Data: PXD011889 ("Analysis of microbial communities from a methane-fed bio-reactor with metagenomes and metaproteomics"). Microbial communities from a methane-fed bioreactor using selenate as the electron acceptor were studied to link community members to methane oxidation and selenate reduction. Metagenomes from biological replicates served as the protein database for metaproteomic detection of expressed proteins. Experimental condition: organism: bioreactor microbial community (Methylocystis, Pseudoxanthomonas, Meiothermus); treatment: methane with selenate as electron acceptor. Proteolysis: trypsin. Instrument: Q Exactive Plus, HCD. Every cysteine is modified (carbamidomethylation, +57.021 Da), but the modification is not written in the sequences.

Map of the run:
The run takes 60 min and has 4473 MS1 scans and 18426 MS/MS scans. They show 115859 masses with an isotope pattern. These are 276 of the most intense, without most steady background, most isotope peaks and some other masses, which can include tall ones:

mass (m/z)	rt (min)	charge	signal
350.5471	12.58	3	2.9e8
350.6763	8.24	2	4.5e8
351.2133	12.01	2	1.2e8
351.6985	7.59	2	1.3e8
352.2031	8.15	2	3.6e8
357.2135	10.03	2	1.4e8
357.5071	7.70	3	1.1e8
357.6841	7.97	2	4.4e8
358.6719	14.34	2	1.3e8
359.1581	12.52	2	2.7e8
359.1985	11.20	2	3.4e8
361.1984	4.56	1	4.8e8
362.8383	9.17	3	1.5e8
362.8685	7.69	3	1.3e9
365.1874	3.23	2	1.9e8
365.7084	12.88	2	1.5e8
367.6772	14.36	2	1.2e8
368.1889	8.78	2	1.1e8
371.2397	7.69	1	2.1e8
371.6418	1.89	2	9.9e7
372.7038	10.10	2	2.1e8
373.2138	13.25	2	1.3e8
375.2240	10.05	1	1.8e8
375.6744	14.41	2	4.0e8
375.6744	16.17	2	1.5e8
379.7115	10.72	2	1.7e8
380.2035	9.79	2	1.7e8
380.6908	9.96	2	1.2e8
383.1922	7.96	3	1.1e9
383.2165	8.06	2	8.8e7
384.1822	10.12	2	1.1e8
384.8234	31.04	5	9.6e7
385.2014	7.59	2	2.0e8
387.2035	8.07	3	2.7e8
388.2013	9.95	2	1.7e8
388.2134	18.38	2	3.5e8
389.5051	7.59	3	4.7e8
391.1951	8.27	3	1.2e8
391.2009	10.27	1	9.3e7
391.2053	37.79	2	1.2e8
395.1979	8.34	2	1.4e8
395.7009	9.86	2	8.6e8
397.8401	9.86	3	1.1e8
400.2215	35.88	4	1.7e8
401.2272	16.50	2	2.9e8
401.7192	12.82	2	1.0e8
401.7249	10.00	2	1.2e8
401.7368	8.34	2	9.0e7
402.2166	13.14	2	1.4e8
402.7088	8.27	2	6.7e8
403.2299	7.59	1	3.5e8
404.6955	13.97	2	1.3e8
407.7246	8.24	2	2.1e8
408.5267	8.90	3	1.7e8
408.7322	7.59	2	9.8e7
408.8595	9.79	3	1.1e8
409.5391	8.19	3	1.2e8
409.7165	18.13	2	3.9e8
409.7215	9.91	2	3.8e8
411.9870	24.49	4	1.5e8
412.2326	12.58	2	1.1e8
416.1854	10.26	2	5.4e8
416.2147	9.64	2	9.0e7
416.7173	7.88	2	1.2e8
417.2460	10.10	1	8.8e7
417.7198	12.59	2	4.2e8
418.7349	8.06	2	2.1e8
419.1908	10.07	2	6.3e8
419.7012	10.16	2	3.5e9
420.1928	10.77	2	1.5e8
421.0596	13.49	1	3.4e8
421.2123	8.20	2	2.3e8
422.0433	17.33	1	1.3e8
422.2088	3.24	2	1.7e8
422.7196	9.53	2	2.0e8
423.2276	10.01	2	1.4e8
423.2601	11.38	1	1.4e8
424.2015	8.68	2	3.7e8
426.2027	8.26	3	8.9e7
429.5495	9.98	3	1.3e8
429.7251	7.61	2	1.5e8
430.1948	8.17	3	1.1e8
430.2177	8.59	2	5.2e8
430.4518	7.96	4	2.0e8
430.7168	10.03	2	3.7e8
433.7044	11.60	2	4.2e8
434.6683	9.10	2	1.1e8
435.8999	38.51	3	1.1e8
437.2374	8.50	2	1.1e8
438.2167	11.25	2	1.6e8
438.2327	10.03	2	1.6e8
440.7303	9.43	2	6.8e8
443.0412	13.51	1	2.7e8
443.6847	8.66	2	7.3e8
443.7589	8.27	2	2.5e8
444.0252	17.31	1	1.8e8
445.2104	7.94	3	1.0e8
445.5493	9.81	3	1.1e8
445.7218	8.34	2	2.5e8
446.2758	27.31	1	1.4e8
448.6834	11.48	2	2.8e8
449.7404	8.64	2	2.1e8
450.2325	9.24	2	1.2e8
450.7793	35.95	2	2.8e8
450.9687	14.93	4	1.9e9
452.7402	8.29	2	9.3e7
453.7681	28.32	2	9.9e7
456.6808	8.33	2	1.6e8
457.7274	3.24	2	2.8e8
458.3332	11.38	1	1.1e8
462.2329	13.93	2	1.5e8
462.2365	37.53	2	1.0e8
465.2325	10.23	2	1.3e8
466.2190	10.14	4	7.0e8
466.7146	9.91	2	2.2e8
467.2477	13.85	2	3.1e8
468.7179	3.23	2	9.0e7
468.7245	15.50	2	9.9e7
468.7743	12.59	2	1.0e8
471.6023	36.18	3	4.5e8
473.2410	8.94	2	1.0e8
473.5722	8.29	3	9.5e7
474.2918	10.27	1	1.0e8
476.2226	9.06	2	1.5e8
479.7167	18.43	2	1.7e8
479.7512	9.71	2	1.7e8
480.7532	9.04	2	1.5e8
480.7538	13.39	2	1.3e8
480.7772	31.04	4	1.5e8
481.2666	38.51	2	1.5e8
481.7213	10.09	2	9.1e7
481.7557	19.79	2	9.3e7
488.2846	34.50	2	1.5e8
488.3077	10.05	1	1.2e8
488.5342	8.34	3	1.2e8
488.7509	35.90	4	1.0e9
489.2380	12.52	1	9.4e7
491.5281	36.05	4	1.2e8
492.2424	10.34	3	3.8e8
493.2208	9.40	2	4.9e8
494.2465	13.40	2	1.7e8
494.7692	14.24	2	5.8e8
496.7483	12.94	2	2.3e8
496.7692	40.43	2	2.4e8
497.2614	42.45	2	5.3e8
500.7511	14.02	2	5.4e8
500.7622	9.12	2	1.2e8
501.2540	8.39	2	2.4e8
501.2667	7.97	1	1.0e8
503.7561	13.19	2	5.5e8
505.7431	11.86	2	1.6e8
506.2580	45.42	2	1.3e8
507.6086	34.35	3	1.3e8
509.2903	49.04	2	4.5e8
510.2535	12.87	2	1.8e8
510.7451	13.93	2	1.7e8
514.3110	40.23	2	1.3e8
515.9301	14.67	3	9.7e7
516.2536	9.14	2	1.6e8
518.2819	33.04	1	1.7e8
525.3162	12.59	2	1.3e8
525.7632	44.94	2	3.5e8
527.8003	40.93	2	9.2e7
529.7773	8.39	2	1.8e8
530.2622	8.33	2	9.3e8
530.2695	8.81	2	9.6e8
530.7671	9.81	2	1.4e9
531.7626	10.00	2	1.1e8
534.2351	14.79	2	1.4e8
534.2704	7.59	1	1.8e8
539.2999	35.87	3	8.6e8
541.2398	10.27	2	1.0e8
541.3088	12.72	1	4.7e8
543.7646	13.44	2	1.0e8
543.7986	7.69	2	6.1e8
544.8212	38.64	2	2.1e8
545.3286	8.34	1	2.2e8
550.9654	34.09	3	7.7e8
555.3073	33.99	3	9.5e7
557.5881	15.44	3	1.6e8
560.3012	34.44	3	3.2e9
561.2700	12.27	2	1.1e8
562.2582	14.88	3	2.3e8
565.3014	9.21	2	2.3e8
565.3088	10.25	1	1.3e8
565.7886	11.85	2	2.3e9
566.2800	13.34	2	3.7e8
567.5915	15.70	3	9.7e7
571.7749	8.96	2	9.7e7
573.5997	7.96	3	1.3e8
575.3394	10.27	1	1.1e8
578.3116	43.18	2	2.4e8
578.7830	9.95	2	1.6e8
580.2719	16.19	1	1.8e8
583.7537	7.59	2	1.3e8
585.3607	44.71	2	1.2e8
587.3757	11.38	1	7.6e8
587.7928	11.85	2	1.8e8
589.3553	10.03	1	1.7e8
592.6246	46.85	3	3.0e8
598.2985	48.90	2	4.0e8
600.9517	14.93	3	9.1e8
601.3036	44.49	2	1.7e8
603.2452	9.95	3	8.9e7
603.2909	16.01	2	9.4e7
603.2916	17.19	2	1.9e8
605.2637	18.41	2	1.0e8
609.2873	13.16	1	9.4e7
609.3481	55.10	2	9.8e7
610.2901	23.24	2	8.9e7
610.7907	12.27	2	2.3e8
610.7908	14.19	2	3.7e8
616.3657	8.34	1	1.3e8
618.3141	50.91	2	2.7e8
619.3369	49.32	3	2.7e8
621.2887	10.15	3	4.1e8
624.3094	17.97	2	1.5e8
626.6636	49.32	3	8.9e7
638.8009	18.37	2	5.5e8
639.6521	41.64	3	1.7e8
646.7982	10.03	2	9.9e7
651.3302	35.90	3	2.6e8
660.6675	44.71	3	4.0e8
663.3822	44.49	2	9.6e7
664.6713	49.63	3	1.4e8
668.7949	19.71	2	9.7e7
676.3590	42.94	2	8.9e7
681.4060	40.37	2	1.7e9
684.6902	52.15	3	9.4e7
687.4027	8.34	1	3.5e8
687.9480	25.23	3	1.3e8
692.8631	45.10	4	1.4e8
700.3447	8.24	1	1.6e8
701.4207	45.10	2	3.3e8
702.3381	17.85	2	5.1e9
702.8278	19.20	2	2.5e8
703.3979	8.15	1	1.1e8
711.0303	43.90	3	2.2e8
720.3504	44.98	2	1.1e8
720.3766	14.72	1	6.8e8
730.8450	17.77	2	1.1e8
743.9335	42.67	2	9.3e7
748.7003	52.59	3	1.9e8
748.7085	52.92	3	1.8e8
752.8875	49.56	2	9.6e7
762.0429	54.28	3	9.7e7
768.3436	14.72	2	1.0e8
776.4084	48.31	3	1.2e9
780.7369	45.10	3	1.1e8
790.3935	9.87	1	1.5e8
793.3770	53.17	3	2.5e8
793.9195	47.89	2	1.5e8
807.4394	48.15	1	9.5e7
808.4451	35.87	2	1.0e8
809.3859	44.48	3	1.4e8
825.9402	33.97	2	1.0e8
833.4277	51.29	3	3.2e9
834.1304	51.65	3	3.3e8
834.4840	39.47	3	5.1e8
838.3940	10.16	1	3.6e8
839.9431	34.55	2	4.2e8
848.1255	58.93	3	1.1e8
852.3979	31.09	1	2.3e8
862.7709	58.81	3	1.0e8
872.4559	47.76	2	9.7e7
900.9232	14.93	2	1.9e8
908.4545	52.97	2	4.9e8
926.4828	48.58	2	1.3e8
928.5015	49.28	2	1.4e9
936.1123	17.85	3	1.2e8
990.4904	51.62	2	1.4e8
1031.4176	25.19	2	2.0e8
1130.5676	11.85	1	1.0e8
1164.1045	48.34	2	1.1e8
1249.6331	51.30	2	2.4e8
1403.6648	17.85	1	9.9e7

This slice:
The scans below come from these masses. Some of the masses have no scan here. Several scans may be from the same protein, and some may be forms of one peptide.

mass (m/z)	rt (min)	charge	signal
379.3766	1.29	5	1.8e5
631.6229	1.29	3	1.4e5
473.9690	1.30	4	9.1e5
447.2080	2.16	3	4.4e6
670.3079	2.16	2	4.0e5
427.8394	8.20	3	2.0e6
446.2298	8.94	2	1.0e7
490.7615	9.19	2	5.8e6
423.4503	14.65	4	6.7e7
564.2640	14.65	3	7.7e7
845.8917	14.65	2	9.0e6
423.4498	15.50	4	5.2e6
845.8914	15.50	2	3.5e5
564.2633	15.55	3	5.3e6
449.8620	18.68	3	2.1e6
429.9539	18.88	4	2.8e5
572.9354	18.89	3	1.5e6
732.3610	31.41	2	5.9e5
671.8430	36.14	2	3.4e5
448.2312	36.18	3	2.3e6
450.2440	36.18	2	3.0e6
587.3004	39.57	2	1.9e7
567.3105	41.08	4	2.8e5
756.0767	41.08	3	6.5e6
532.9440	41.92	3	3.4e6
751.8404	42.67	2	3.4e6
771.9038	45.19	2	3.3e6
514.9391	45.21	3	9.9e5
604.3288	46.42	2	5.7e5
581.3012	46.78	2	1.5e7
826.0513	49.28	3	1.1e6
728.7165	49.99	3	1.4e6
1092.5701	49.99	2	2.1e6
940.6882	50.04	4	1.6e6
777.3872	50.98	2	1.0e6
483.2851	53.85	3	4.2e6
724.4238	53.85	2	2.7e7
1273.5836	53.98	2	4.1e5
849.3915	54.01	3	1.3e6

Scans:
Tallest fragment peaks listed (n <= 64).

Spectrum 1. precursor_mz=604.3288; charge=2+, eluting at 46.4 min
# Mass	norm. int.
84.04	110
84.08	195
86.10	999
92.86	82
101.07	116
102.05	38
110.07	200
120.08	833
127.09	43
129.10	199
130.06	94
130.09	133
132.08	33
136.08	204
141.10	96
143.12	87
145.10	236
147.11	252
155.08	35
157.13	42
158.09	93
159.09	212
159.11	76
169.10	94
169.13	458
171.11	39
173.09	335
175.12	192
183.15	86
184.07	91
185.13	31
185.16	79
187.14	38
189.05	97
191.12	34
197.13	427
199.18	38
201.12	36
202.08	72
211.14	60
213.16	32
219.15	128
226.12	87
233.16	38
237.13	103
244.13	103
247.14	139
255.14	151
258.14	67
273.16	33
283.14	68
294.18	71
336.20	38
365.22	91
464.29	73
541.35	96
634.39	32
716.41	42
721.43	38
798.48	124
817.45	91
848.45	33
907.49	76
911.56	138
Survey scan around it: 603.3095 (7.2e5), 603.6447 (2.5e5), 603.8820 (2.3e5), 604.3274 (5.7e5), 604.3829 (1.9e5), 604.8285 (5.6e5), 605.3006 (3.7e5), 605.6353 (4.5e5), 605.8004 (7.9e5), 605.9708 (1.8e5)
Sequences that fit:
1. TAAFTLPMLSR (95%)
From: DEAD/DEAH box helicase (F7D13_03580, A0ABX6EEV8, Methylocystis rosea)
Ions assigned:
86.10	immonium L/I
120.08	immonium F
145.10	a2
155.08	b2-H2O
158.09	y1-NH3
173.09	b2
175.12	y1
226.12	b3-H2O
244.13	b3
716.41	y6
817.45	y7

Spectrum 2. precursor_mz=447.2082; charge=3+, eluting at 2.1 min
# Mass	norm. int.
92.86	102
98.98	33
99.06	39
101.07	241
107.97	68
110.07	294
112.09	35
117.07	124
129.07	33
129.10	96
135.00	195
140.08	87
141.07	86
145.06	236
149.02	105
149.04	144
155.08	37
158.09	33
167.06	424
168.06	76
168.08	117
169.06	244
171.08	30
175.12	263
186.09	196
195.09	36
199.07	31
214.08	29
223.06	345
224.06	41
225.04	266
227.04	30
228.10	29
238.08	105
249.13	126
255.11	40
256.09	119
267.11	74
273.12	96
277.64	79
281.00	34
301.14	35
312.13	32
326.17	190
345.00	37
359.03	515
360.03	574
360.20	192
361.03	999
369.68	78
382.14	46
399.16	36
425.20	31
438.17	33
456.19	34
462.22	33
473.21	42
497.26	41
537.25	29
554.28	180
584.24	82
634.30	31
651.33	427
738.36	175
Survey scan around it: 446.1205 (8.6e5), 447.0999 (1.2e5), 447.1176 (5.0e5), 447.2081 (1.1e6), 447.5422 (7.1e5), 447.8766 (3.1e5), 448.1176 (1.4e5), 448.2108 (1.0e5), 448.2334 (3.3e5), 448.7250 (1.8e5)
Sequences that fit:
1. QGSGSGQSPGHGQR (99%)
From: Hornerin (HRNR, Q86YZ3, Homo sapiens), a common contaminant
Ions assigned:
101.07	a1
110.07	immonium H
112.09	immonium R-NH3
158.09	a2
168.08	b2-H2O
169.06	b2-NH3
175.12	y1
186.09	b2
249.13	y4++
255.11	b3-H2O
256.09	b3-NH3
273.12	b3
277.64	y5++
312.13	b4-H2O
326.17	y6++
360.20	y3
369.68	y7++
399.16	b5-H2O
425.20	y8-NH3++
456.19	b6-H2O
462.22	y9++
497.26	y4
537.25	y5-NH3
554.28	y5
584.24	b7-H2O
634.30	y6-NH3
651.33	y6
738.36	y7

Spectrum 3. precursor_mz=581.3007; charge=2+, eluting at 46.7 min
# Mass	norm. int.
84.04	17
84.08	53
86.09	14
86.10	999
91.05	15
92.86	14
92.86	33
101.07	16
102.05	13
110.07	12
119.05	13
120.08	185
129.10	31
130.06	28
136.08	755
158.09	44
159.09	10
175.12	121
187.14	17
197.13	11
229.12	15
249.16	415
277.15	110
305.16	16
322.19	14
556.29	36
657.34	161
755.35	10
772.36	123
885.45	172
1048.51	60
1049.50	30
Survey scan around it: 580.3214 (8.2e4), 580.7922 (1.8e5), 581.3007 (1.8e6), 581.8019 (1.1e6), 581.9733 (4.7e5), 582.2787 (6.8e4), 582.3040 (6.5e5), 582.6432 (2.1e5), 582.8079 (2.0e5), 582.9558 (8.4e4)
Sequences that fit:
1. IYLDTSFFR (99%)
From: Metalloprotease (F7D13_11960, A0ABX6EIW4, Methylocystis rosea)
Ions assigned:
86.10	immonium L/I
120.08	immonium F
136.08	immonium Y
158.09	y1-NH3
175.12	y1
229.12	int(LD)
249.16	a2
277.15	b2
305.16	y2-NH3
322.19	y2
556.29	y4
657.34	y5
772.36	y6
885.45	y7
1048.51	y8

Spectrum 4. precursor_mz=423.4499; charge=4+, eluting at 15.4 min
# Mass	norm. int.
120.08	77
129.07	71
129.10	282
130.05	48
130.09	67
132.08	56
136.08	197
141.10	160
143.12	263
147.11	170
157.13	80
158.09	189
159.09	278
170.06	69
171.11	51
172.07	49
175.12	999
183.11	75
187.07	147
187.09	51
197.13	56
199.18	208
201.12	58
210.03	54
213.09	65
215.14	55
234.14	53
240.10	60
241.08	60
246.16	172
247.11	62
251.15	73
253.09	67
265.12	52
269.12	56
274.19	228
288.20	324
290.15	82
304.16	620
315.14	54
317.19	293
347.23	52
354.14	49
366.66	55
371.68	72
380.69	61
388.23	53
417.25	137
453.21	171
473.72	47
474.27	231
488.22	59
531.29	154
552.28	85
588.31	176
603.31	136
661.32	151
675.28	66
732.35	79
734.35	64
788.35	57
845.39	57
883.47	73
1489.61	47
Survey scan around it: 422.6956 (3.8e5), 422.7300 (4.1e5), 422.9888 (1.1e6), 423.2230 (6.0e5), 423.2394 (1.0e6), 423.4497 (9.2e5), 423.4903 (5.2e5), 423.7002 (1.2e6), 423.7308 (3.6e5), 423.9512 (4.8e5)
Sequences that fit:
1. IHDHDGLGEEGGGIER (99%)
From: Pyrroloquinoline-quinone synthase (pqqC, A0ABX6EKJ2, Methylocystis rosea)
Ions assigned:
158.09	y1-NH3
172.07	int(GGG)
175.12	y1
251.15	b2
304.16	y2
417.25	y3
474.27	y4
531.29	y5
588.31	y6
675.28	b6
845.39	b8

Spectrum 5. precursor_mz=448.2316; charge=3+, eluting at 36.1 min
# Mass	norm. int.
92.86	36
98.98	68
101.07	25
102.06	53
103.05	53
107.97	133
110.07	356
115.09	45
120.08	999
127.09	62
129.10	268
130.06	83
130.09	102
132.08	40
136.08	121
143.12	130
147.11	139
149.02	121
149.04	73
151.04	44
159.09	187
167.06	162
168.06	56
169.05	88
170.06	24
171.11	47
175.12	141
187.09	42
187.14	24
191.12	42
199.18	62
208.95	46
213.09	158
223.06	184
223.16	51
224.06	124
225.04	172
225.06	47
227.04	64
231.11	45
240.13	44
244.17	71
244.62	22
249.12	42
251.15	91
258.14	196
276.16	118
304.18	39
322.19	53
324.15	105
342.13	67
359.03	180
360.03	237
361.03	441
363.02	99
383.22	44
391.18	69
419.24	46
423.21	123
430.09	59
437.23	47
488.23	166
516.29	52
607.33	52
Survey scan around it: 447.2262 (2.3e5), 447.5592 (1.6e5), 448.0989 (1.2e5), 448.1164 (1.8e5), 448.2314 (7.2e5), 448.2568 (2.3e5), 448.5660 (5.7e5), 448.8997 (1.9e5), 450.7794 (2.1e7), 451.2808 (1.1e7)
Sequences that fit:
1. VWHLAFTPDEK (99%)
From: Membrane protein (LMG27198_20220, A0A9W6GUD7, Methylocystis echinoides)
Ions assigned:
102.06	immonium E
110.07	immonium H
120.08	immonium F
129.10	y1-H2O
130.09	y1-NH3
147.11	y1
159.09	immonium W
187.09	y3-H2O++
244.62	y4++
258.14	y2-H2O
276.16	y2
304.18	b5++
322.19	int(HLA)
342.13	int(PDE)
391.18	y3
423.21	b3
437.23	int(WHL)
488.23	y4
607.33	b5

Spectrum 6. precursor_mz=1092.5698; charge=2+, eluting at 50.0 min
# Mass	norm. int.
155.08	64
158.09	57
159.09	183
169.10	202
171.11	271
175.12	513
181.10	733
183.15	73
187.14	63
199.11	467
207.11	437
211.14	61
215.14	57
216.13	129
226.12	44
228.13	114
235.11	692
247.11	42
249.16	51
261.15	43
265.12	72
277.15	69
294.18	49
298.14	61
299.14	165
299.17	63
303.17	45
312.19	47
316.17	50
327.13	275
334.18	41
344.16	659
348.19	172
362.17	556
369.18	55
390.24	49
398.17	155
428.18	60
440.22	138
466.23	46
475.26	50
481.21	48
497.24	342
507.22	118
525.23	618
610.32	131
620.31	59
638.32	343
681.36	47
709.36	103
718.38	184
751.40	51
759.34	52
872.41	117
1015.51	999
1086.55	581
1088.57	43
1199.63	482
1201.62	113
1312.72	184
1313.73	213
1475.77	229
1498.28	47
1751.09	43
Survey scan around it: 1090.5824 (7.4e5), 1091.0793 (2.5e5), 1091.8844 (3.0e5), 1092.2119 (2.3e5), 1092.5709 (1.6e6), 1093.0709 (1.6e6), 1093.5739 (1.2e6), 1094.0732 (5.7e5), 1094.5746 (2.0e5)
Sequences that fit:
1. YALPTYYIIAPAEASSNLAR (90%)
From: Glutamyl-tRNA(Gln) amidotransferase subunit A (gatA, A0A9W6LSH8, Methylocystis echinoides)
Ions assigned:
158.09	y1-NH3
175.12	y1
207.11	a2
235.11	b2
294.18	int(LPT-H2O)
298.14	int(PAE)
299.17	int(NLA)
312.19	int(LPT)
344.16	int(PTY-H2O)
348.19	b3
362.17	int(PTY)
369.18	int(APAE)
390.24	int(YII)
428.18	int(TYY)
440.22	int(YYI)
475.26	int(LPTY)
525.23	int(PTYY)
638.32	int(PTYYI)
681.36	a6
709.36	b6
718.38	y7
751.40	int(PTYYII)
872.41	b7
1015.51	y10
1086.55	y11
1199.63	y12
1312.72	y13
1475.77	y14

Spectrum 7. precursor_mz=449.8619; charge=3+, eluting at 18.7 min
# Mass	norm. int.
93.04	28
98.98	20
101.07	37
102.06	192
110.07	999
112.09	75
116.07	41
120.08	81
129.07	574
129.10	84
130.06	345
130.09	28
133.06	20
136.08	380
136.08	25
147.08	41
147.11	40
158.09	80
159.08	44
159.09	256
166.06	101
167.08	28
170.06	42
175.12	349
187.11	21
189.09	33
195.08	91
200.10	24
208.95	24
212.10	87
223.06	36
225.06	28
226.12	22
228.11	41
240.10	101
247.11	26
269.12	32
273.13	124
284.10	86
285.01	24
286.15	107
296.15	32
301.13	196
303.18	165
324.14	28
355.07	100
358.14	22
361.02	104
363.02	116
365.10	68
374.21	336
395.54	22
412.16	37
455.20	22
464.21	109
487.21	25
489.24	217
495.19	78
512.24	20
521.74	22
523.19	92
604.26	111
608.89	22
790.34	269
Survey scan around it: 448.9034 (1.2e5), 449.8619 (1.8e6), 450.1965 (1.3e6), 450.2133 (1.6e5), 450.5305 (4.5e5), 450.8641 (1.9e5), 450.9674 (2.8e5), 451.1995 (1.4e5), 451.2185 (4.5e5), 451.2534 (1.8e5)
Sequences that fit:
1. EQYHWDDAQR (99%)
From: NADPH-dependent oxidoreductase (LMG27198_36170, A0A9W6LTD4, Methylocystis echinoides)
Ions assigned:
101.07	immonium Q
102.06	a1
110.07	immonium H
112.09	immonium R-NH3
136.08	immonium Y
158.09	y1-NH3
159.09	immonium W
175.12	y1
200.10	int(AQ)
240.10	b2-H2O
273.13	int(YH-CO)
286.15	y2-NH3
301.13	int(YH)
303.18	y2
374.21	y3
455.20	y7-H2O++
464.21	y7++
487.21	int(YHW)
489.24	y4
604.26	y5
790.34	y6

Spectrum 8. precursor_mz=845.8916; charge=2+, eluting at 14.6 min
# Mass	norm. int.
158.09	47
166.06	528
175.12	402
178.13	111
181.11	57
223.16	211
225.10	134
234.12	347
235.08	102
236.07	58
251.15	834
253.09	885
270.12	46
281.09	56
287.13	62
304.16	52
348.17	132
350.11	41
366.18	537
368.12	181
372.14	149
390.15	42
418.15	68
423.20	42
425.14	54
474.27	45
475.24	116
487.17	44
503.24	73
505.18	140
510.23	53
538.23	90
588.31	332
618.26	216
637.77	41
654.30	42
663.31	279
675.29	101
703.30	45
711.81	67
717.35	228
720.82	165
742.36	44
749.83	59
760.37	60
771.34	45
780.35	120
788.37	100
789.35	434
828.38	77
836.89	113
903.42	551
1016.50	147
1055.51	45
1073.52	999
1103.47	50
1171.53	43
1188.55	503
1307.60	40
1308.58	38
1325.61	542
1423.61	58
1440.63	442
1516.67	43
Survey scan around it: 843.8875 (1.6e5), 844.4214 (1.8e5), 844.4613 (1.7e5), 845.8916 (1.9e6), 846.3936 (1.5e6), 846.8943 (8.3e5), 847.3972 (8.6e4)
The same neutral mass as scan 4, in a different charge state. Shared peaks include that scan's b2, b6, y1, y2, y4 and y6.
Sequences that fit:
1. IHDHDGLGEEGGGIER (99%)
From: Pyrroloquinoline-quinone synthase (pqqC, A0ABX6EKJ2, Methylocystis rosea)
Ions assigned:
158.09	y1-NH3
175.12	y1
223.16	a2
225.10	int(HD-CO)
251.15	b2
253.09	int(HD)
287.13	y2-NH3
304.16	y2
348.17	b3-H2O
366.18	b3
368.12	int(DHD)
390.15	int(HDH)
423.20	b8++
425.14	int(DHDG)
474.27	y4
475.24	a4
503.24	b4
505.18	int(HDHD)
588.31	y6
618.26	b5
637.77	b13++
654.30	y13-H2O++
663.31	y13++
675.29	b6
711.81	y14-H2O++
717.35	y7
720.82	y14++
749.83	b15-H2O++
760.37	a7
780.35	y15-H2O++
788.37	b7
789.35	y15++
828.38	y8-H2O
836.89	precursor-H2O++
903.42	y9
1016.50	y10
1055.51	y11-H2O
1073.52	y11
1103.47	b10
1171.53	y12-NH3
1188.55	y12
1307.60	y13-H2O
1308.58	y13-NH3
1325.61	y13
1423.61	y14-NH3
1440.63	y14
1516.67	b15

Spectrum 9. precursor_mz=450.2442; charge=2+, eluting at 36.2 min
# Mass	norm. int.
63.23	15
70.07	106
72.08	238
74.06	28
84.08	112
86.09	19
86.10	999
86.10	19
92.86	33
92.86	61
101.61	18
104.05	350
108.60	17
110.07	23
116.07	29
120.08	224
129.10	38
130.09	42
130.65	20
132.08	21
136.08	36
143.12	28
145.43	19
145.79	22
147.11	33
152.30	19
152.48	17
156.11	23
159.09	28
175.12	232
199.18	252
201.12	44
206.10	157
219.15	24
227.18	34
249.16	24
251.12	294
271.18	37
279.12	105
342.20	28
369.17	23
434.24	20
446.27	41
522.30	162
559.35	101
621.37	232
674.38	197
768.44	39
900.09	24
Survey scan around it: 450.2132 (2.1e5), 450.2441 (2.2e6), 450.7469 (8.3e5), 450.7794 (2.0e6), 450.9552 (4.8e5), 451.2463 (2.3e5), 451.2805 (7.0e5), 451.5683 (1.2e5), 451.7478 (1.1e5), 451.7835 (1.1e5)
Sequences that fit:
1. MFVAYLR (90%)
From: Proline--tRNA ligase (proS, A0A9W6GWH1, Methylocystis echinoides)
Ions assigned:
72.08	immonium V
86.10	immonium L/I
104.05	immonium M
120.08	immonium F
136.08	immonium Y
175.12	y1
251.12	a2
271.18	y2-NH3
279.12	b2
434.24	y3-NH3
522.30	y4
621.37	y5
768.44	y6

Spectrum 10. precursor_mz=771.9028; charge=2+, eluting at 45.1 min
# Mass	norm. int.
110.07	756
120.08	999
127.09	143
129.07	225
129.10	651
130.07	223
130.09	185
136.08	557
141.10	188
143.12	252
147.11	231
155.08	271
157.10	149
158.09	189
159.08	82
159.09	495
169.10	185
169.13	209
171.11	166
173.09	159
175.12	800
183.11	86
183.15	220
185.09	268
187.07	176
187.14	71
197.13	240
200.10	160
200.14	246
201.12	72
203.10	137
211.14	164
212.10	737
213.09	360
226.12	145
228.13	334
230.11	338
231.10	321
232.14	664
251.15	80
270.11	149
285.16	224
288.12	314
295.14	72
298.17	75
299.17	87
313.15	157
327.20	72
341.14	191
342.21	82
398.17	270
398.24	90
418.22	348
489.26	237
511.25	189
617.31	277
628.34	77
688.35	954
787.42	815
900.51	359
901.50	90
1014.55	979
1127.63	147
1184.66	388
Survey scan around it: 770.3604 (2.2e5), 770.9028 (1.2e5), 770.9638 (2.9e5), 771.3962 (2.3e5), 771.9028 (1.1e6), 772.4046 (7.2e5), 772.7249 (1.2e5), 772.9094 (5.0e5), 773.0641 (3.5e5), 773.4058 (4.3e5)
Sequences that fit:
1. GATEGINLVAQAWGR (99%)
From: Cysteine desulfurase (LMG27198_24450, A0A9W6GV16, Methylocystis echinoides)
Ions assigned:
129.07	b2
143.12	int(GI-CO)
155.08	int(AT-H2O)
158.09	y1-NH3
159.08	int(EG-CO)
159.09	immonium W
171.11	int(GI)
173.09	int(AT)
175.12	y1
187.07	int(EG)
200.10	int(AQ)
200.14	int(IN-CO)
203.10	int(TE-CO)
212.10	b3-H2O
213.09	int(TE-H2O)
228.13	int(IN)
230.11	b3
231.10	int(TE)
232.14	y2
270.11	int(TEG-H2O)
285.16	int(GIN)
288.12	int(TEG)
299.17	int(VAQ)
327.20	int(NLV)
341.14	b4-H2O
398.17	b5-H2O
398.24	int(GINL)
418.22	y3
489.26	y4
511.25	b6-H2O
617.31	y5
688.35	y6
787.42	y7
900.51	y8
1014.55	y9
1127.63	y10
1184.66	y11

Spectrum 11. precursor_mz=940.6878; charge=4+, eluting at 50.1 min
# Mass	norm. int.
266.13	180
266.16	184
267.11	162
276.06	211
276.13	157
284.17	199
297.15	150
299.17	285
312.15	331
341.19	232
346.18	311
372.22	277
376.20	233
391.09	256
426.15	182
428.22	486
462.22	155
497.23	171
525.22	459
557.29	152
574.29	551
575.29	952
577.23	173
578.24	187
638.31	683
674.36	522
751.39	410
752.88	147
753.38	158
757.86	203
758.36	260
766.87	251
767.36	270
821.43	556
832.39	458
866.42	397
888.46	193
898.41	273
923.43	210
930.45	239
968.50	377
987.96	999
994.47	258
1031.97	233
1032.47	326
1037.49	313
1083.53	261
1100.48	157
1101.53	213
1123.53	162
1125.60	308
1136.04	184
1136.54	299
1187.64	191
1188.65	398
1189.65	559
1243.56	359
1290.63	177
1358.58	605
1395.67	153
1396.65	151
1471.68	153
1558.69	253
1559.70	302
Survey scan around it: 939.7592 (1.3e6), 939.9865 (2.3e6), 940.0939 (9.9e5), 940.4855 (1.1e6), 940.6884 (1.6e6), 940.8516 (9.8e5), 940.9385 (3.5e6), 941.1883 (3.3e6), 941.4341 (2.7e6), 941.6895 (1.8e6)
Sequences that fit:
1. HGACVLIDGAQSVSHMPVDVQSIDCDFFVFSGHK (99%)
From: Cysteine desulfurase (LMG27198_24450, A0A9W6GV16, Methylocystis echinoides)
Ions assigned:
266.13	b3
266.16	y2-H2O
276.06	int(DC)
284.17	y2
312.15	int(PVD)
341.19	y3
376.20	b7++
391.09	int(DCD)
426.15	b4
428.22	y4
462.22	b9++
497.23	a5
525.22	b5
557.29	y5-H2O
575.29	y5
638.31	b6
674.36	y6
751.39	b7
757.86	b15-H2O++
758.36	b15-NH3++
766.87	b15++
767.36	b15++ 13C
821.43	y7
832.39	b16++
866.42	b8
923.43	b9
930.45	b18++
968.50	y8
987.96	b19++
994.47	b10
1037.49	b20++
1083.53	y9
1101.53	b21++
1136.04	b22-H2O++
1136.54	b22-NH3++
1243.56	y10
1290.63	b13-H2O
1358.58	y11
1395.67	b14
1471.68	y12
1558.69	y13
1559.70	y13 13C

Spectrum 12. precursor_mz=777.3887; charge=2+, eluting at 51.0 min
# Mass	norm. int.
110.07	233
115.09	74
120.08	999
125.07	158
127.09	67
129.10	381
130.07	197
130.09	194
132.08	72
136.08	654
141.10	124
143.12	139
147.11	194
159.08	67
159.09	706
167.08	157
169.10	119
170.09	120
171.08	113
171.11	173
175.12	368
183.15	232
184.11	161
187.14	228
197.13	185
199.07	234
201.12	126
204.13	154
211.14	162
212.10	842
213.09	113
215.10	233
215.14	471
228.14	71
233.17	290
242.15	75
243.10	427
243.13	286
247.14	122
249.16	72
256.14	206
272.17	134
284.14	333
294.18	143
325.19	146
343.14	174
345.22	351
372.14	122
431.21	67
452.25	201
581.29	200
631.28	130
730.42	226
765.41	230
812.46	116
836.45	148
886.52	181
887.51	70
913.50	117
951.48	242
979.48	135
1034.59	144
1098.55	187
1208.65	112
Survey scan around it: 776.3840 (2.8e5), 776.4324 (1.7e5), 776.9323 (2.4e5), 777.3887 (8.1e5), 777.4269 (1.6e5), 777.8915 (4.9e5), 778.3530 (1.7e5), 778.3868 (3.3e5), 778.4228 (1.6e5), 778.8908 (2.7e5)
Sequences that fit:
1. IPNMFDAAIEGTFK (99%)
From: a variant or close relative of Formate dehydrogenase subunit alpha (fdsA, A0A9W6LR54, Methylocystis echinoides)
Ions assigned:
120.08	immonium F
129.10	y1-H2O
130.09	y1-NH3
147.11	y1
183.15	a2
211.14	b2
294.18	y2
325.19	b3
343.14	int(PNM)
452.25	y4
581.29	y5
765.41	y7
836.45	y8
951.48	y9
1098.55	y10

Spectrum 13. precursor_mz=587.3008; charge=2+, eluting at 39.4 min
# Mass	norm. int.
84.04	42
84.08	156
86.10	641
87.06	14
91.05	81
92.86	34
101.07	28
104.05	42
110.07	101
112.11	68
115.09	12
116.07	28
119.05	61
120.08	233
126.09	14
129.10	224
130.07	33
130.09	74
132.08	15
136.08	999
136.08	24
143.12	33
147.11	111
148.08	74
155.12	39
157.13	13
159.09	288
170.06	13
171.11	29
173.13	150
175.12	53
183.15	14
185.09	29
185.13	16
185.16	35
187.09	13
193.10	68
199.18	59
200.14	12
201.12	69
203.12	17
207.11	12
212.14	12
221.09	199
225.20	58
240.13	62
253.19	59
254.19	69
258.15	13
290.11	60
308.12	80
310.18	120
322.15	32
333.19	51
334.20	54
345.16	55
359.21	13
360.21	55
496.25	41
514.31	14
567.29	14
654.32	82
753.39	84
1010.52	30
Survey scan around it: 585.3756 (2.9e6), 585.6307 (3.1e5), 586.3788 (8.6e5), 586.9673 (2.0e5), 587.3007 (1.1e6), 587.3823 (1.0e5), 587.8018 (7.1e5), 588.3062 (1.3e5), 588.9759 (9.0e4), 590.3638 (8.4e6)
Sequences that fit:
1. YGSLVSAWYK (99%)
From: PRC-barrel domain containing protein (EHO51_06325, A0A3G8M4W6, Methylocystis rosea)
Ions assigned:
84.08	immonium K-NH3
86.10	immonium L/I
129.10	y1-H2O
130.09	y1-NH3
136.08	immonium Y
147.11	y1
159.09	immonium W
173.13	int(SL-CO)
193.10	a2
201.12	int(SL)
221.09	b2
240.13	int(GSL-H2O)
258.15	int(GSL)
290.11	b3-H2O
308.12	b3
310.18	y2
345.16	int(SAW)
496.25	y3
567.29	y4
654.32	y5
753.39	y6
1010.52	y9

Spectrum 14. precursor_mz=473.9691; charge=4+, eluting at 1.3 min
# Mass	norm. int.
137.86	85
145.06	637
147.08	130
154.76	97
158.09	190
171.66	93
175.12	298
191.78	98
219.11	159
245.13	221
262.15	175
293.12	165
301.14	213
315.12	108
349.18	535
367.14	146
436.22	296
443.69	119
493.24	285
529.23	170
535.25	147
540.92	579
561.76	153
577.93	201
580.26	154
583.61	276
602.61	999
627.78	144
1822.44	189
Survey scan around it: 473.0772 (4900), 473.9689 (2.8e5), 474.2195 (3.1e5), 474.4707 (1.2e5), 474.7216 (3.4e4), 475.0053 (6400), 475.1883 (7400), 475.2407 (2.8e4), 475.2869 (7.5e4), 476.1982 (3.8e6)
Sequences that fit:
1. SGQSSRGERHGSSSGSSSR (98%)
From: Hornerin (HRNR, Q86YZ3, Homo sapiens), a common contaminant
Ions assigned:
145.06	b2
158.09	y1-NH3
175.12	y1
245.13	a3
262.15	y2
349.18	y3
436.22	y4
493.24	y5
540.92	y16+++
561.76	b11-NH3++
583.61	y17+++
602.61	y18+++

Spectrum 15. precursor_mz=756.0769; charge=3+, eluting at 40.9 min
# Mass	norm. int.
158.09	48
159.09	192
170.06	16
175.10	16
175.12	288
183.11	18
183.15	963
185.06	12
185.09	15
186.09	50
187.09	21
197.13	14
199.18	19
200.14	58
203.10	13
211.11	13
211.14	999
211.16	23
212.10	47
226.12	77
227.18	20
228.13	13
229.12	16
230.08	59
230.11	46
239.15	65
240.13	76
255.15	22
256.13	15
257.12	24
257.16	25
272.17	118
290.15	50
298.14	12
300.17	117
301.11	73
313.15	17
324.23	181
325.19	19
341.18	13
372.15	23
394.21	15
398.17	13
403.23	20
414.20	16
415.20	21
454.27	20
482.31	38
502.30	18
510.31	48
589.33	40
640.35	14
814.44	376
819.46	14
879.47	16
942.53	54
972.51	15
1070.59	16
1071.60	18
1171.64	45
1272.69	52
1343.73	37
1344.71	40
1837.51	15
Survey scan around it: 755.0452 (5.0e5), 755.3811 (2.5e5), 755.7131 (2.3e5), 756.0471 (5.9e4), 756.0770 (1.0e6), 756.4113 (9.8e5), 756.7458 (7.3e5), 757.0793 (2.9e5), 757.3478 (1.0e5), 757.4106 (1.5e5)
Sequences that fit:
1. PLIWLDNAATTQKPQSVIDR (99%)
From: Cysteine desulfurase (LMG27198_24450, A0A9W6GV16, Methylocystis echinoides)
Ions assigned:
158.09	y1-NH3
159.09	immonium W
175.12	y1
183.15	a2
185.09	int(TT-H2O)
186.09	int(NA)
199.18	int(LI-CO)
203.10	int(TT)
211.14	b2
212.10	int(TQ-H2O)
226.12	int(PQ)
227.18	int(LI)
229.12	int(LD)
230.08	int(DN)
230.11	int(TQ)
257.12	int(NAA)
257.16	int(QK)
272.17	int(IW-CO)
290.15	y2
300.17	int(IW)
301.11	int(DNA)
313.15	int(PQS)
324.23	b3
372.15	int(DNAA)
403.23	y3
414.20	int(LDNA)
415.20	int(WLD)
482.31	a4
502.30	y4
510.31	b4
589.33	y5
814.44	y7
942.53	y8
1070.59	y9
1071.60	y9 13C
1171.64	y10
1272.69	y11
1343.73	y12

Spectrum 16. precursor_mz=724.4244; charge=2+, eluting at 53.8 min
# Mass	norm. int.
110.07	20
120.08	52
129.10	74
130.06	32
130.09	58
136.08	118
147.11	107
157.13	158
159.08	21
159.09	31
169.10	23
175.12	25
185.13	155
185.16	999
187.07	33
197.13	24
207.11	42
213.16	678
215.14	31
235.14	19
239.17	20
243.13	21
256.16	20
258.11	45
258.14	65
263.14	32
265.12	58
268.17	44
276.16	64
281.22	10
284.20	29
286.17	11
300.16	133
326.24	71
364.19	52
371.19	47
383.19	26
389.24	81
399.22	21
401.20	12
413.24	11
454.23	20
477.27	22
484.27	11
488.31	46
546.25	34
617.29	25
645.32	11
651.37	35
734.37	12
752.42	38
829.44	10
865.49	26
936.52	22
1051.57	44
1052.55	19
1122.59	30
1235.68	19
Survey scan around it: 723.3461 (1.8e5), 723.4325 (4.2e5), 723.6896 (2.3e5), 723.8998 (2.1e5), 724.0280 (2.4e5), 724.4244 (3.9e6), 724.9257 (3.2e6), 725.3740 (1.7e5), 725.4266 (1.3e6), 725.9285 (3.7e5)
Sequences that fit:
1. LVLADALTYVIEK (99%)
From: Probable cytosol aminopeptidase (pepA, A0ABX6EDY8, Methylocystis rosea)
Ions assigned:
129.10	y1-H2O
130.09	y1-NH3
136.08	immonium Y
147.11	y1
157.13	int(LA-CO)
159.08	int(AD-CO)
185.13	int(LA)
185.16	a2
187.07	int(AD)
197.13	int(LT-H2O)
213.16	b2
215.14	int(LT)
235.14	int(YV-CO)
243.13	int(IE)
258.11	int(ADA)
258.14	y2-H2O
263.14	int(YV)
265.12	int(TY)
268.17	int(ALT-H2O)
276.16	y2
284.20	int(VLA)
286.17	int(ALT)
300.16	int(LAD)
326.24	b3
364.19	int(TYV)
371.19	int(LADA)
389.24	y3
399.22	int(VLAD)
401.20	int(DALT)
477.27	int(LTYV)
488.31	y4
651.37	y5
752.42	y6
865.49	y7
1051.57	y9
1122.59	y10
1235.68	y11

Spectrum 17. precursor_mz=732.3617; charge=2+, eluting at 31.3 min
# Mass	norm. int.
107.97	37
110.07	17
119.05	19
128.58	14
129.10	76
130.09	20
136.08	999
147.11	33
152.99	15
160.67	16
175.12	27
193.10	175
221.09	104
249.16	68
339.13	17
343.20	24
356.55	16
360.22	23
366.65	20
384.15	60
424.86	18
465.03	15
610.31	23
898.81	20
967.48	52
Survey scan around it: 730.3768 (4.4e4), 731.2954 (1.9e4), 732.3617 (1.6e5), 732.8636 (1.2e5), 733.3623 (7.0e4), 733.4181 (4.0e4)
Sequences that fit:
1. GYYLGSNVSYNVK (99%)
From: Transcriptional regulator (mucS, A0A9W6GUF3, Methylocystis echinoides)
Ions assigned:
129.10	y1-H2O
130.09	y1-NH3
136.08	immonium Y
147.11	y1
193.10	a2
221.09	b2
343.20	y3-NH3
360.22	y3
384.15	b3
610.31	y5
967.48	y9

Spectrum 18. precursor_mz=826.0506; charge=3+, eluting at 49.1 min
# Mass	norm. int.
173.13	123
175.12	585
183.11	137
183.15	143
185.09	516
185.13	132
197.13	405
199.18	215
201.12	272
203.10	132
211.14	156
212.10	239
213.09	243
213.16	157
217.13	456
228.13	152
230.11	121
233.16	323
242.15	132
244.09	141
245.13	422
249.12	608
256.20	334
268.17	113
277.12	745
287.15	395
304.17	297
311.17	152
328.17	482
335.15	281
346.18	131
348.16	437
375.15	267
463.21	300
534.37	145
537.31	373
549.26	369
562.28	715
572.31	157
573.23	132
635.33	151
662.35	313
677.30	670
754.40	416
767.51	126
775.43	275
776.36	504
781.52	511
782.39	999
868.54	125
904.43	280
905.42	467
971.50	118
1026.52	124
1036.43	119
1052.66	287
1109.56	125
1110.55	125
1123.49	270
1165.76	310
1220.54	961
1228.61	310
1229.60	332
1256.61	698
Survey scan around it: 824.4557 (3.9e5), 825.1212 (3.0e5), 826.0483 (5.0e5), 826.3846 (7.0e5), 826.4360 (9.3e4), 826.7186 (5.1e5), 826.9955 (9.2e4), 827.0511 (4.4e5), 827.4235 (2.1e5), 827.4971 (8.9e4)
Sequences that fit:
1. FRPSFFPFTEPSMEVDVQCR (99%)
From: a variant or close relative of Phenylalanine--tRNA ligase alpha subunit (pheS, A0A9W6GS86, Methylocystis echinoides)
Ions assigned:
175.12	y1
287.15	b2-NH3
304.17	b2
328.17	int(PFT-H2O)
335.15	y2
346.18	int(PFT)
463.21	y3
562.28	y4
635.33	b5
677.30	y5
754.40	a6
776.36	y6
782.39	b6
905.42	y7
1026.52	b8
1109.56	b9-H2O
1110.55	b9-NH3
1123.49	y9
1220.54	y10
1228.61	a10
1256.61	b10

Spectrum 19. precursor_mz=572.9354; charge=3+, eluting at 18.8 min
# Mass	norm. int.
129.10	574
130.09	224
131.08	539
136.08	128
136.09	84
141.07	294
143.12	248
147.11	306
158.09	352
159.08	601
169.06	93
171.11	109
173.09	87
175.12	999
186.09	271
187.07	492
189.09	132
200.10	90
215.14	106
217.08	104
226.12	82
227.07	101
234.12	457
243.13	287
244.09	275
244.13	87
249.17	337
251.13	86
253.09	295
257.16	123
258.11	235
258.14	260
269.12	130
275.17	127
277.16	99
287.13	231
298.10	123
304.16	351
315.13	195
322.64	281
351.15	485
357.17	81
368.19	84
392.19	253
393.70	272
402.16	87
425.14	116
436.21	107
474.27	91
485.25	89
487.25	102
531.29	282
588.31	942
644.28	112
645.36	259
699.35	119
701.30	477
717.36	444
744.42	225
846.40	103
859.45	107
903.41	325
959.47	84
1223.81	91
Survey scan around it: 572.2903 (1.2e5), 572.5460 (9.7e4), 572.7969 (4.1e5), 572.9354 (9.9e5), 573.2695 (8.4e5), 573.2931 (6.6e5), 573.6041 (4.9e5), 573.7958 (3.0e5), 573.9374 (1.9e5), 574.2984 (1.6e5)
Relative to scan 4, the neutral mass is about 26.01 Da heavier. The peaks in common include scan 4's y1, y2, y4, y5 and y6. Moved by the same mass: scan 4's b2 to 277.16, b6 to 701.30.
Sequences that fit:
1. [+26.0157]-IHDHDGLGEEGGGIER (90%)
From: Pyrroloquinoline-quinone synthase (pqqC, A0ABX6EKJ2, Methylocystis rosea)
Ions assigned:
143.12	int(GL-CO)
158.09	y1-NH3
159.08	int(GE-CO)
169.06	int(GE-H2O)
171.11	int(GL)
175.12	y1
187.07	int(GE)
215.14	int(IE-CO)
243.13	int(IE)
244.09	int(EGG)
249.17	a2
253.09	int(HD)
277.16	b2
287.13	y2-NH3
304.16	y2
322.64	b5++
351.15	b6++
357.17	int(GLGE)
392.19	b3
425.14	int(DHDG)
436.21	b8++
474.27	y4
531.29	y5
588.31	y6
644.28	b5
699.35	y7-H2O
701.30	b6
717.36	y7
846.40	y8
903.41	y9

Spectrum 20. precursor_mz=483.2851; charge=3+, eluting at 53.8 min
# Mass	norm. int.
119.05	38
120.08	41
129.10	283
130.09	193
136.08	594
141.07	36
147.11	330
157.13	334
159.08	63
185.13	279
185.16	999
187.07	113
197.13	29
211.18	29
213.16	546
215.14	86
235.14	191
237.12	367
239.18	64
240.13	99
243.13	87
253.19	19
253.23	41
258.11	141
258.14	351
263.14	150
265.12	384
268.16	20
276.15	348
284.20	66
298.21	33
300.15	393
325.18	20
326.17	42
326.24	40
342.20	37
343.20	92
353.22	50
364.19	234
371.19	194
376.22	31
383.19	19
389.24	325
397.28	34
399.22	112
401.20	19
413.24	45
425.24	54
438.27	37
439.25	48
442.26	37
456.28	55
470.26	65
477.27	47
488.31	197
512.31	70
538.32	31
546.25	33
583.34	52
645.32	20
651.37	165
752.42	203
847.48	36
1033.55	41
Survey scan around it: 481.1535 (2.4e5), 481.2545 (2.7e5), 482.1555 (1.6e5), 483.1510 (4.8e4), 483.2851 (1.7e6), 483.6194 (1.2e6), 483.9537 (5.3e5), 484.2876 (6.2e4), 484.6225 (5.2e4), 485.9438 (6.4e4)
The same neutral mass as scan 16, in a different charge state and at about the same time. The peaks in common include scan 16's b2, b3, y1, y2, y3, y4, y5 and y6.
Sequences that fit:
1. LVLADALTYVIEK (99%)
From: Probable cytosol aminopeptidase (pepA, A0ABX6EDY8, Methylocystis rosea)
Ions assigned:
129.10	y1-H2O
130.09	y1-NH3
136.08	immonium Y
147.11	y1
157.13	int(LA-CO)
159.08	int(AD-CO)
185.13	int(LA)
185.16	a2
187.07	int(AD)
197.13	int(LT-H2O)
213.16	b2
215.14	int(LT)
235.14	int(YV-CO)
237.12	int(TY-CO)
243.13	int(IE)
258.11	int(ADA)
258.14	y2-H2O
263.14	int(YV)
265.12	int(TY)
276.15	y2
284.20	int(VLA)
300.15	int(LAD)
326.24	b3
342.20	int(VIE)
364.19	int(TYV)
371.19	int(LADA)
376.22	int(YVI)
389.24	y3
397.28	b4
399.22	int(VLAD)
401.20	int(DALT)
477.27	int(LTYV)
488.31	y4
512.31	b5
583.34	b6
651.37	y5
752.42	y6
847.48	y7-H2O
1033.55	y9-H2O

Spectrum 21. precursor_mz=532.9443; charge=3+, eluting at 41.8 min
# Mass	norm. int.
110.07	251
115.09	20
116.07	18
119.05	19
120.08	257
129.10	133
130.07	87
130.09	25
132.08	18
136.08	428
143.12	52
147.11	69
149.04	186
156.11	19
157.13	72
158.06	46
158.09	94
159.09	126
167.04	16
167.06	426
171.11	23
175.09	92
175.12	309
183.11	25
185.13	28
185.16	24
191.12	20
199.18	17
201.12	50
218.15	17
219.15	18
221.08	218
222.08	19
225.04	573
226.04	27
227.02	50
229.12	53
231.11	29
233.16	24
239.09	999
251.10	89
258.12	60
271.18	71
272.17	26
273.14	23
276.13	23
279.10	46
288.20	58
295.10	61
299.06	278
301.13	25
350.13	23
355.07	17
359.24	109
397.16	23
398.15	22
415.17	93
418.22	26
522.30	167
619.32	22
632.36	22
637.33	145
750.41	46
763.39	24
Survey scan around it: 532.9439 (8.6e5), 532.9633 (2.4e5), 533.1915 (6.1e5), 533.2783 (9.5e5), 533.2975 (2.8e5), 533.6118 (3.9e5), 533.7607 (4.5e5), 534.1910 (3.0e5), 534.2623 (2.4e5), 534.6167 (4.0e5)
Sequences that fit:
1. YNHYLGVLDYAIR (99%)
From: Outer membrane beta-barrel protein (F7D13_14785, A0ABX6EMC8, Methylocystis rosea)
Ions assigned:
110.07	immonium H
136.08	immonium Y
158.09	y1-NH3
175.12	y1
271.18	y2-NH3
288.20	y2
350.13	int(DYA)
359.24	y3
397.16	b3-H2O
398.15	b3-NH3
415.17	b3
522.30	y4
619.32	y5-H2O
637.33	y5
750.41	y6

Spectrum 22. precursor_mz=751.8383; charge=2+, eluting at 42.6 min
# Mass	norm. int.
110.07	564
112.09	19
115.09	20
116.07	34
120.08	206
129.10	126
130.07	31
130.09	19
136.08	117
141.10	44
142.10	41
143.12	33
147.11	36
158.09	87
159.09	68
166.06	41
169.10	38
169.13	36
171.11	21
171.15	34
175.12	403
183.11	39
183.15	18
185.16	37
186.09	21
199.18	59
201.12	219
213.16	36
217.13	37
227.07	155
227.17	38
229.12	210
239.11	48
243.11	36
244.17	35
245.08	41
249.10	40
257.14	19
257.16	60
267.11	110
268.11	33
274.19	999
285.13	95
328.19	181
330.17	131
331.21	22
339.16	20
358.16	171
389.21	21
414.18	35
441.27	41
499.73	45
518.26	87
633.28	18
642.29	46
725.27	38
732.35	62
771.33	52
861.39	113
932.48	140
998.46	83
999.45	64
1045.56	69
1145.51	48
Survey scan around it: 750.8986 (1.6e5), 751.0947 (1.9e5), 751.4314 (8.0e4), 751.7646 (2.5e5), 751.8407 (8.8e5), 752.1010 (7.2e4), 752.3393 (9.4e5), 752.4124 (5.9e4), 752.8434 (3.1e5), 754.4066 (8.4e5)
Sequences that fit:
1. [+42.0106]-SDIFHEVDEDVR (99%)
From: Tetratricopeptide repeat protein (F7D13_15775, A0ABX6ELY0, Methylocystis rosea)
Ions assigned:
110.07	immonium H
112.09	immonium R-NH3
120.08	immonium F
158.09	y1-NH3
175.12	y1
201.12	int(DI-CO)
227.07	b2-H2O
229.12	int(DI)
239.11	int(HE-CO)
245.08	b2
249.10	int(HE-H2O)
257.14	int(FH-CO)
257.16	y2-NH3
267.11	int(HE)
274.19	y2
285.13	int(FH)
330.17	a3
358.16	b3
389.21	y3
414.18	int(FHE)
499.73	y8++
518.26	y4
633.28	y5
642.29	b5
732.35	y6
771.33	b6
861.39	y7
998.46	y8
1145.51	y9

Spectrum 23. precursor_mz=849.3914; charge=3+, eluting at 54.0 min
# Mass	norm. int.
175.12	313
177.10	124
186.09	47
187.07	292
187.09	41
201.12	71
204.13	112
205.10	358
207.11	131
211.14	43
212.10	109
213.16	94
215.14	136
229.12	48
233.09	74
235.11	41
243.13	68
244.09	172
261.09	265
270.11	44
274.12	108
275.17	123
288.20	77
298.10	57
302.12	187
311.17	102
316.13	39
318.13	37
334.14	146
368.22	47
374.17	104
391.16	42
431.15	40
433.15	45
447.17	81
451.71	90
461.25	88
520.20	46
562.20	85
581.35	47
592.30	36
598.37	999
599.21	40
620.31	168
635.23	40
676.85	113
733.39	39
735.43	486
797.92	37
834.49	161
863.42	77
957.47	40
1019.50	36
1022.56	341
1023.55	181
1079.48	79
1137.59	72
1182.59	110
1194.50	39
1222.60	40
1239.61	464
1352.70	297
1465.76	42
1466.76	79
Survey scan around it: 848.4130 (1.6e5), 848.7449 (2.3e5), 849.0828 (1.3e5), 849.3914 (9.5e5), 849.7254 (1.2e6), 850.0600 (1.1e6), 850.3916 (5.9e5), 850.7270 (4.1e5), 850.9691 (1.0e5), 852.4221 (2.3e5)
Sequences that fit:
1. FGEGEDWMEILGCGMVHPNVLR (99%)
From: Phenylalanine--tRNA ligase alpha subunit (pheS, A0A9W6GS86, Methylocystis echinoides)
Ions assigned:
175.12	y1
177.10	a2
187.07	int(GE)
187.09	b2-H2O
205.10	b2
212.10	int(PN)
213.16	int(VL)
215.14	int(EI-CO)
233.09	int(ME-CO)
243.13	int(EI)
244.09	int(GEG)
261.09	int(ME)
274.12	int(DW-CO)
288.20	y2
302.12	int(DW)
311.17	int(PNV)
316.13	b3-H2O
318.13	int(WM)
334.14	b3
368.22	y6++
374.17	int(MEI)
391.16	b4
433.15	int(DWM)
447.17	int(WME)
520.20	b5
562.20	int(EDWM)
581.35	y5-NH3
598.37	y5
620.31	y11++
635.23	b6
676.85	y12++
733.39	y13++
735.43	y6
797.92	y14++
834.49	y7
1022.56	y9
1182.59	y10
1239.61	y11
1352.70	y12

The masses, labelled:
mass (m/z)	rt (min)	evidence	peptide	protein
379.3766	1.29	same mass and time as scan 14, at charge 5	SGQSSRGERHGSSSGSSSR	HRNR of Homo sapiens, a contaminant
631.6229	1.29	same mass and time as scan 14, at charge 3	SGQSSRGERHGSSSGSSSR	HRNR of Homo sapiens, a contaminant
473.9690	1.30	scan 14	SGQSSRGERHGSSSGSSSR	HRNR of Homo sapiens, a contaminant
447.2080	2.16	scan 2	QGSGSGQSPGHGQR	HRNR of Homo sapiens, a contaminant
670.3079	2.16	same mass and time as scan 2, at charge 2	QGSGSGQSPGHGQR	HRNR of Homo sapiens, a contaminant
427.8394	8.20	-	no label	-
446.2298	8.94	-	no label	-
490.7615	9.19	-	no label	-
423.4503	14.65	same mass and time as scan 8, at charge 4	IHDHDGLGEEGGGIER	pqqC
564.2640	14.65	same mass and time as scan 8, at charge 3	IHDHDGLGEEGGGIER	pqqC
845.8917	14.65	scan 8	IHDHDGLGEEGGGIER	pqqC
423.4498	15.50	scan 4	IHDHDGLGEEGGGIER	pqqC
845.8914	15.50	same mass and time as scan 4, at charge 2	IHDHDGLGEEGGGIER	pqqC
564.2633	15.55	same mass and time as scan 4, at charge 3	IHDHDGLGEEGGGIER	pqqC
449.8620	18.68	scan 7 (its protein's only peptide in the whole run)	EQYHWDDAQR	NADPH-dependent oxidoreductase (A0A9W6LTD4) (rests on one peptide)
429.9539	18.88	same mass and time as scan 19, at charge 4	[+26.0157]-IHDHDGLGEEGGGIER	pqqC
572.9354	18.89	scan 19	[+26.0157]-IHDHDGLGEEGGGIER	pqqC
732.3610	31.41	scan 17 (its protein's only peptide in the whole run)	GYYLGSNVSYNVK	mucS (rests on one peptide)
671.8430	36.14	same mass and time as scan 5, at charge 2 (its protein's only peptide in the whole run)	VWHLAFTPDEK	Membrane protein (A0A9W6GUD7) (rests on one peptide)
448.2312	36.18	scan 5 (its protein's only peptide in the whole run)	VWHLAFTPDEK	Membrane protein (A0A9W6GUD7) (rests on one peptide)
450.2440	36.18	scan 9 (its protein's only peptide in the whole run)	MFVAYLR	proS (rests on one peptide)
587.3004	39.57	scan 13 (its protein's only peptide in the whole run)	YGSLVSAWYK	PRC-barrel domain containing protein (A0A3G8M4W6) (rests on one peptide)
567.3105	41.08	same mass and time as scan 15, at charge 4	PLIWLDNAATTQKPQSVIDR	Cysteine desulfurase (A0A9W6GV16)
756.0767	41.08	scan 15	PLIWLDNAATTQKPQSVIDR	Cysteine desulfurase (A0A9W6GV16)
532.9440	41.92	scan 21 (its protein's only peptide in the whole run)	YNHYLGVLDYAIR	Outer membrane beta-barrel protein (A0ABX6EMC8) (rests on one peptide)
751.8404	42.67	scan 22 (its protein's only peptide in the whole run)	[+42.0106]-SDIFHEVDEDVR	Tetratricopeptide repeat protein (A0ABX6ELY0) (rests on one peptide)
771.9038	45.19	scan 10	GATEGINLVAQAWGR	Cysteine desulfurase (A0A9W6GV16)
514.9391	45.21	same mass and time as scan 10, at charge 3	GATEGINLVAQAWGR	Cysteine desulfurase (A0A9W6GV16)
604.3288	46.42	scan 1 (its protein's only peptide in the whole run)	TAAFTLPMLSR	DEAD/DEAH box helicase (A0ABX6EEV8) (rests on one peptide)
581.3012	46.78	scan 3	IYLDTSFFR	Metalloprotease (A0ABX6EIW4)
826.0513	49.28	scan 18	FRPSFFPFTEPSMEVDVQCR	a variant or close relative of pheS
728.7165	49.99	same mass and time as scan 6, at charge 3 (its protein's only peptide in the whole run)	YALPTYYIIAPAEASSNLAR	gatA (rests on one peptide)
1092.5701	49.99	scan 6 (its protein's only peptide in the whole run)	YALPTYYIIAPAEASSNLAR	gatA (rests on one peptide)
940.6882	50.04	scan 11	HGACVLIDGAQSVSHMPVDVQSIDCDFFVFSGHK	Cysteine desulfurase (A0A9W6GV16)
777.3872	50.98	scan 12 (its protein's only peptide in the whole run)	IPNMFDAAIEGTFK	a variant or close relative of fdsA (rests on one peptide)
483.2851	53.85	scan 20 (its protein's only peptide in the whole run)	LVLADALTYVIEK	pepA (rests on one peptide)
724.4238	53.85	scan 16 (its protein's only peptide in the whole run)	LVLADALTYVIEK	pepA (rests on one peptide)
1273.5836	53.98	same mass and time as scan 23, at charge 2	FGEGEDWMEILGCGMVHPNVLR	pheS
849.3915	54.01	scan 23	FGEGEDWMEILGCGMVHPNVLR	pheS

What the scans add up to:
- Scans 2 and 14: 2 peptides of Hornerin (HRNR, Q86YZ3, Homo sapiens), a common contaminant. These scans cover residues 1118-1131 and 2140-2158 of its 2850 residues.
- Scans 10, 11 and 15: 3 peptides of Cysteine desulfurase (LMG27198_24450, A0A9W6GV16, Methylocystis echinoides). These scans cover residues 369-388, 439-453 and 539-572 of its 752 residues.
- Scans 18 and 23: 2 peptides of Phenylalanine--tRNA ligase alpha subunit (pheS, A0A9W6GS86, Methylocystis echinoides) or of its close relatives.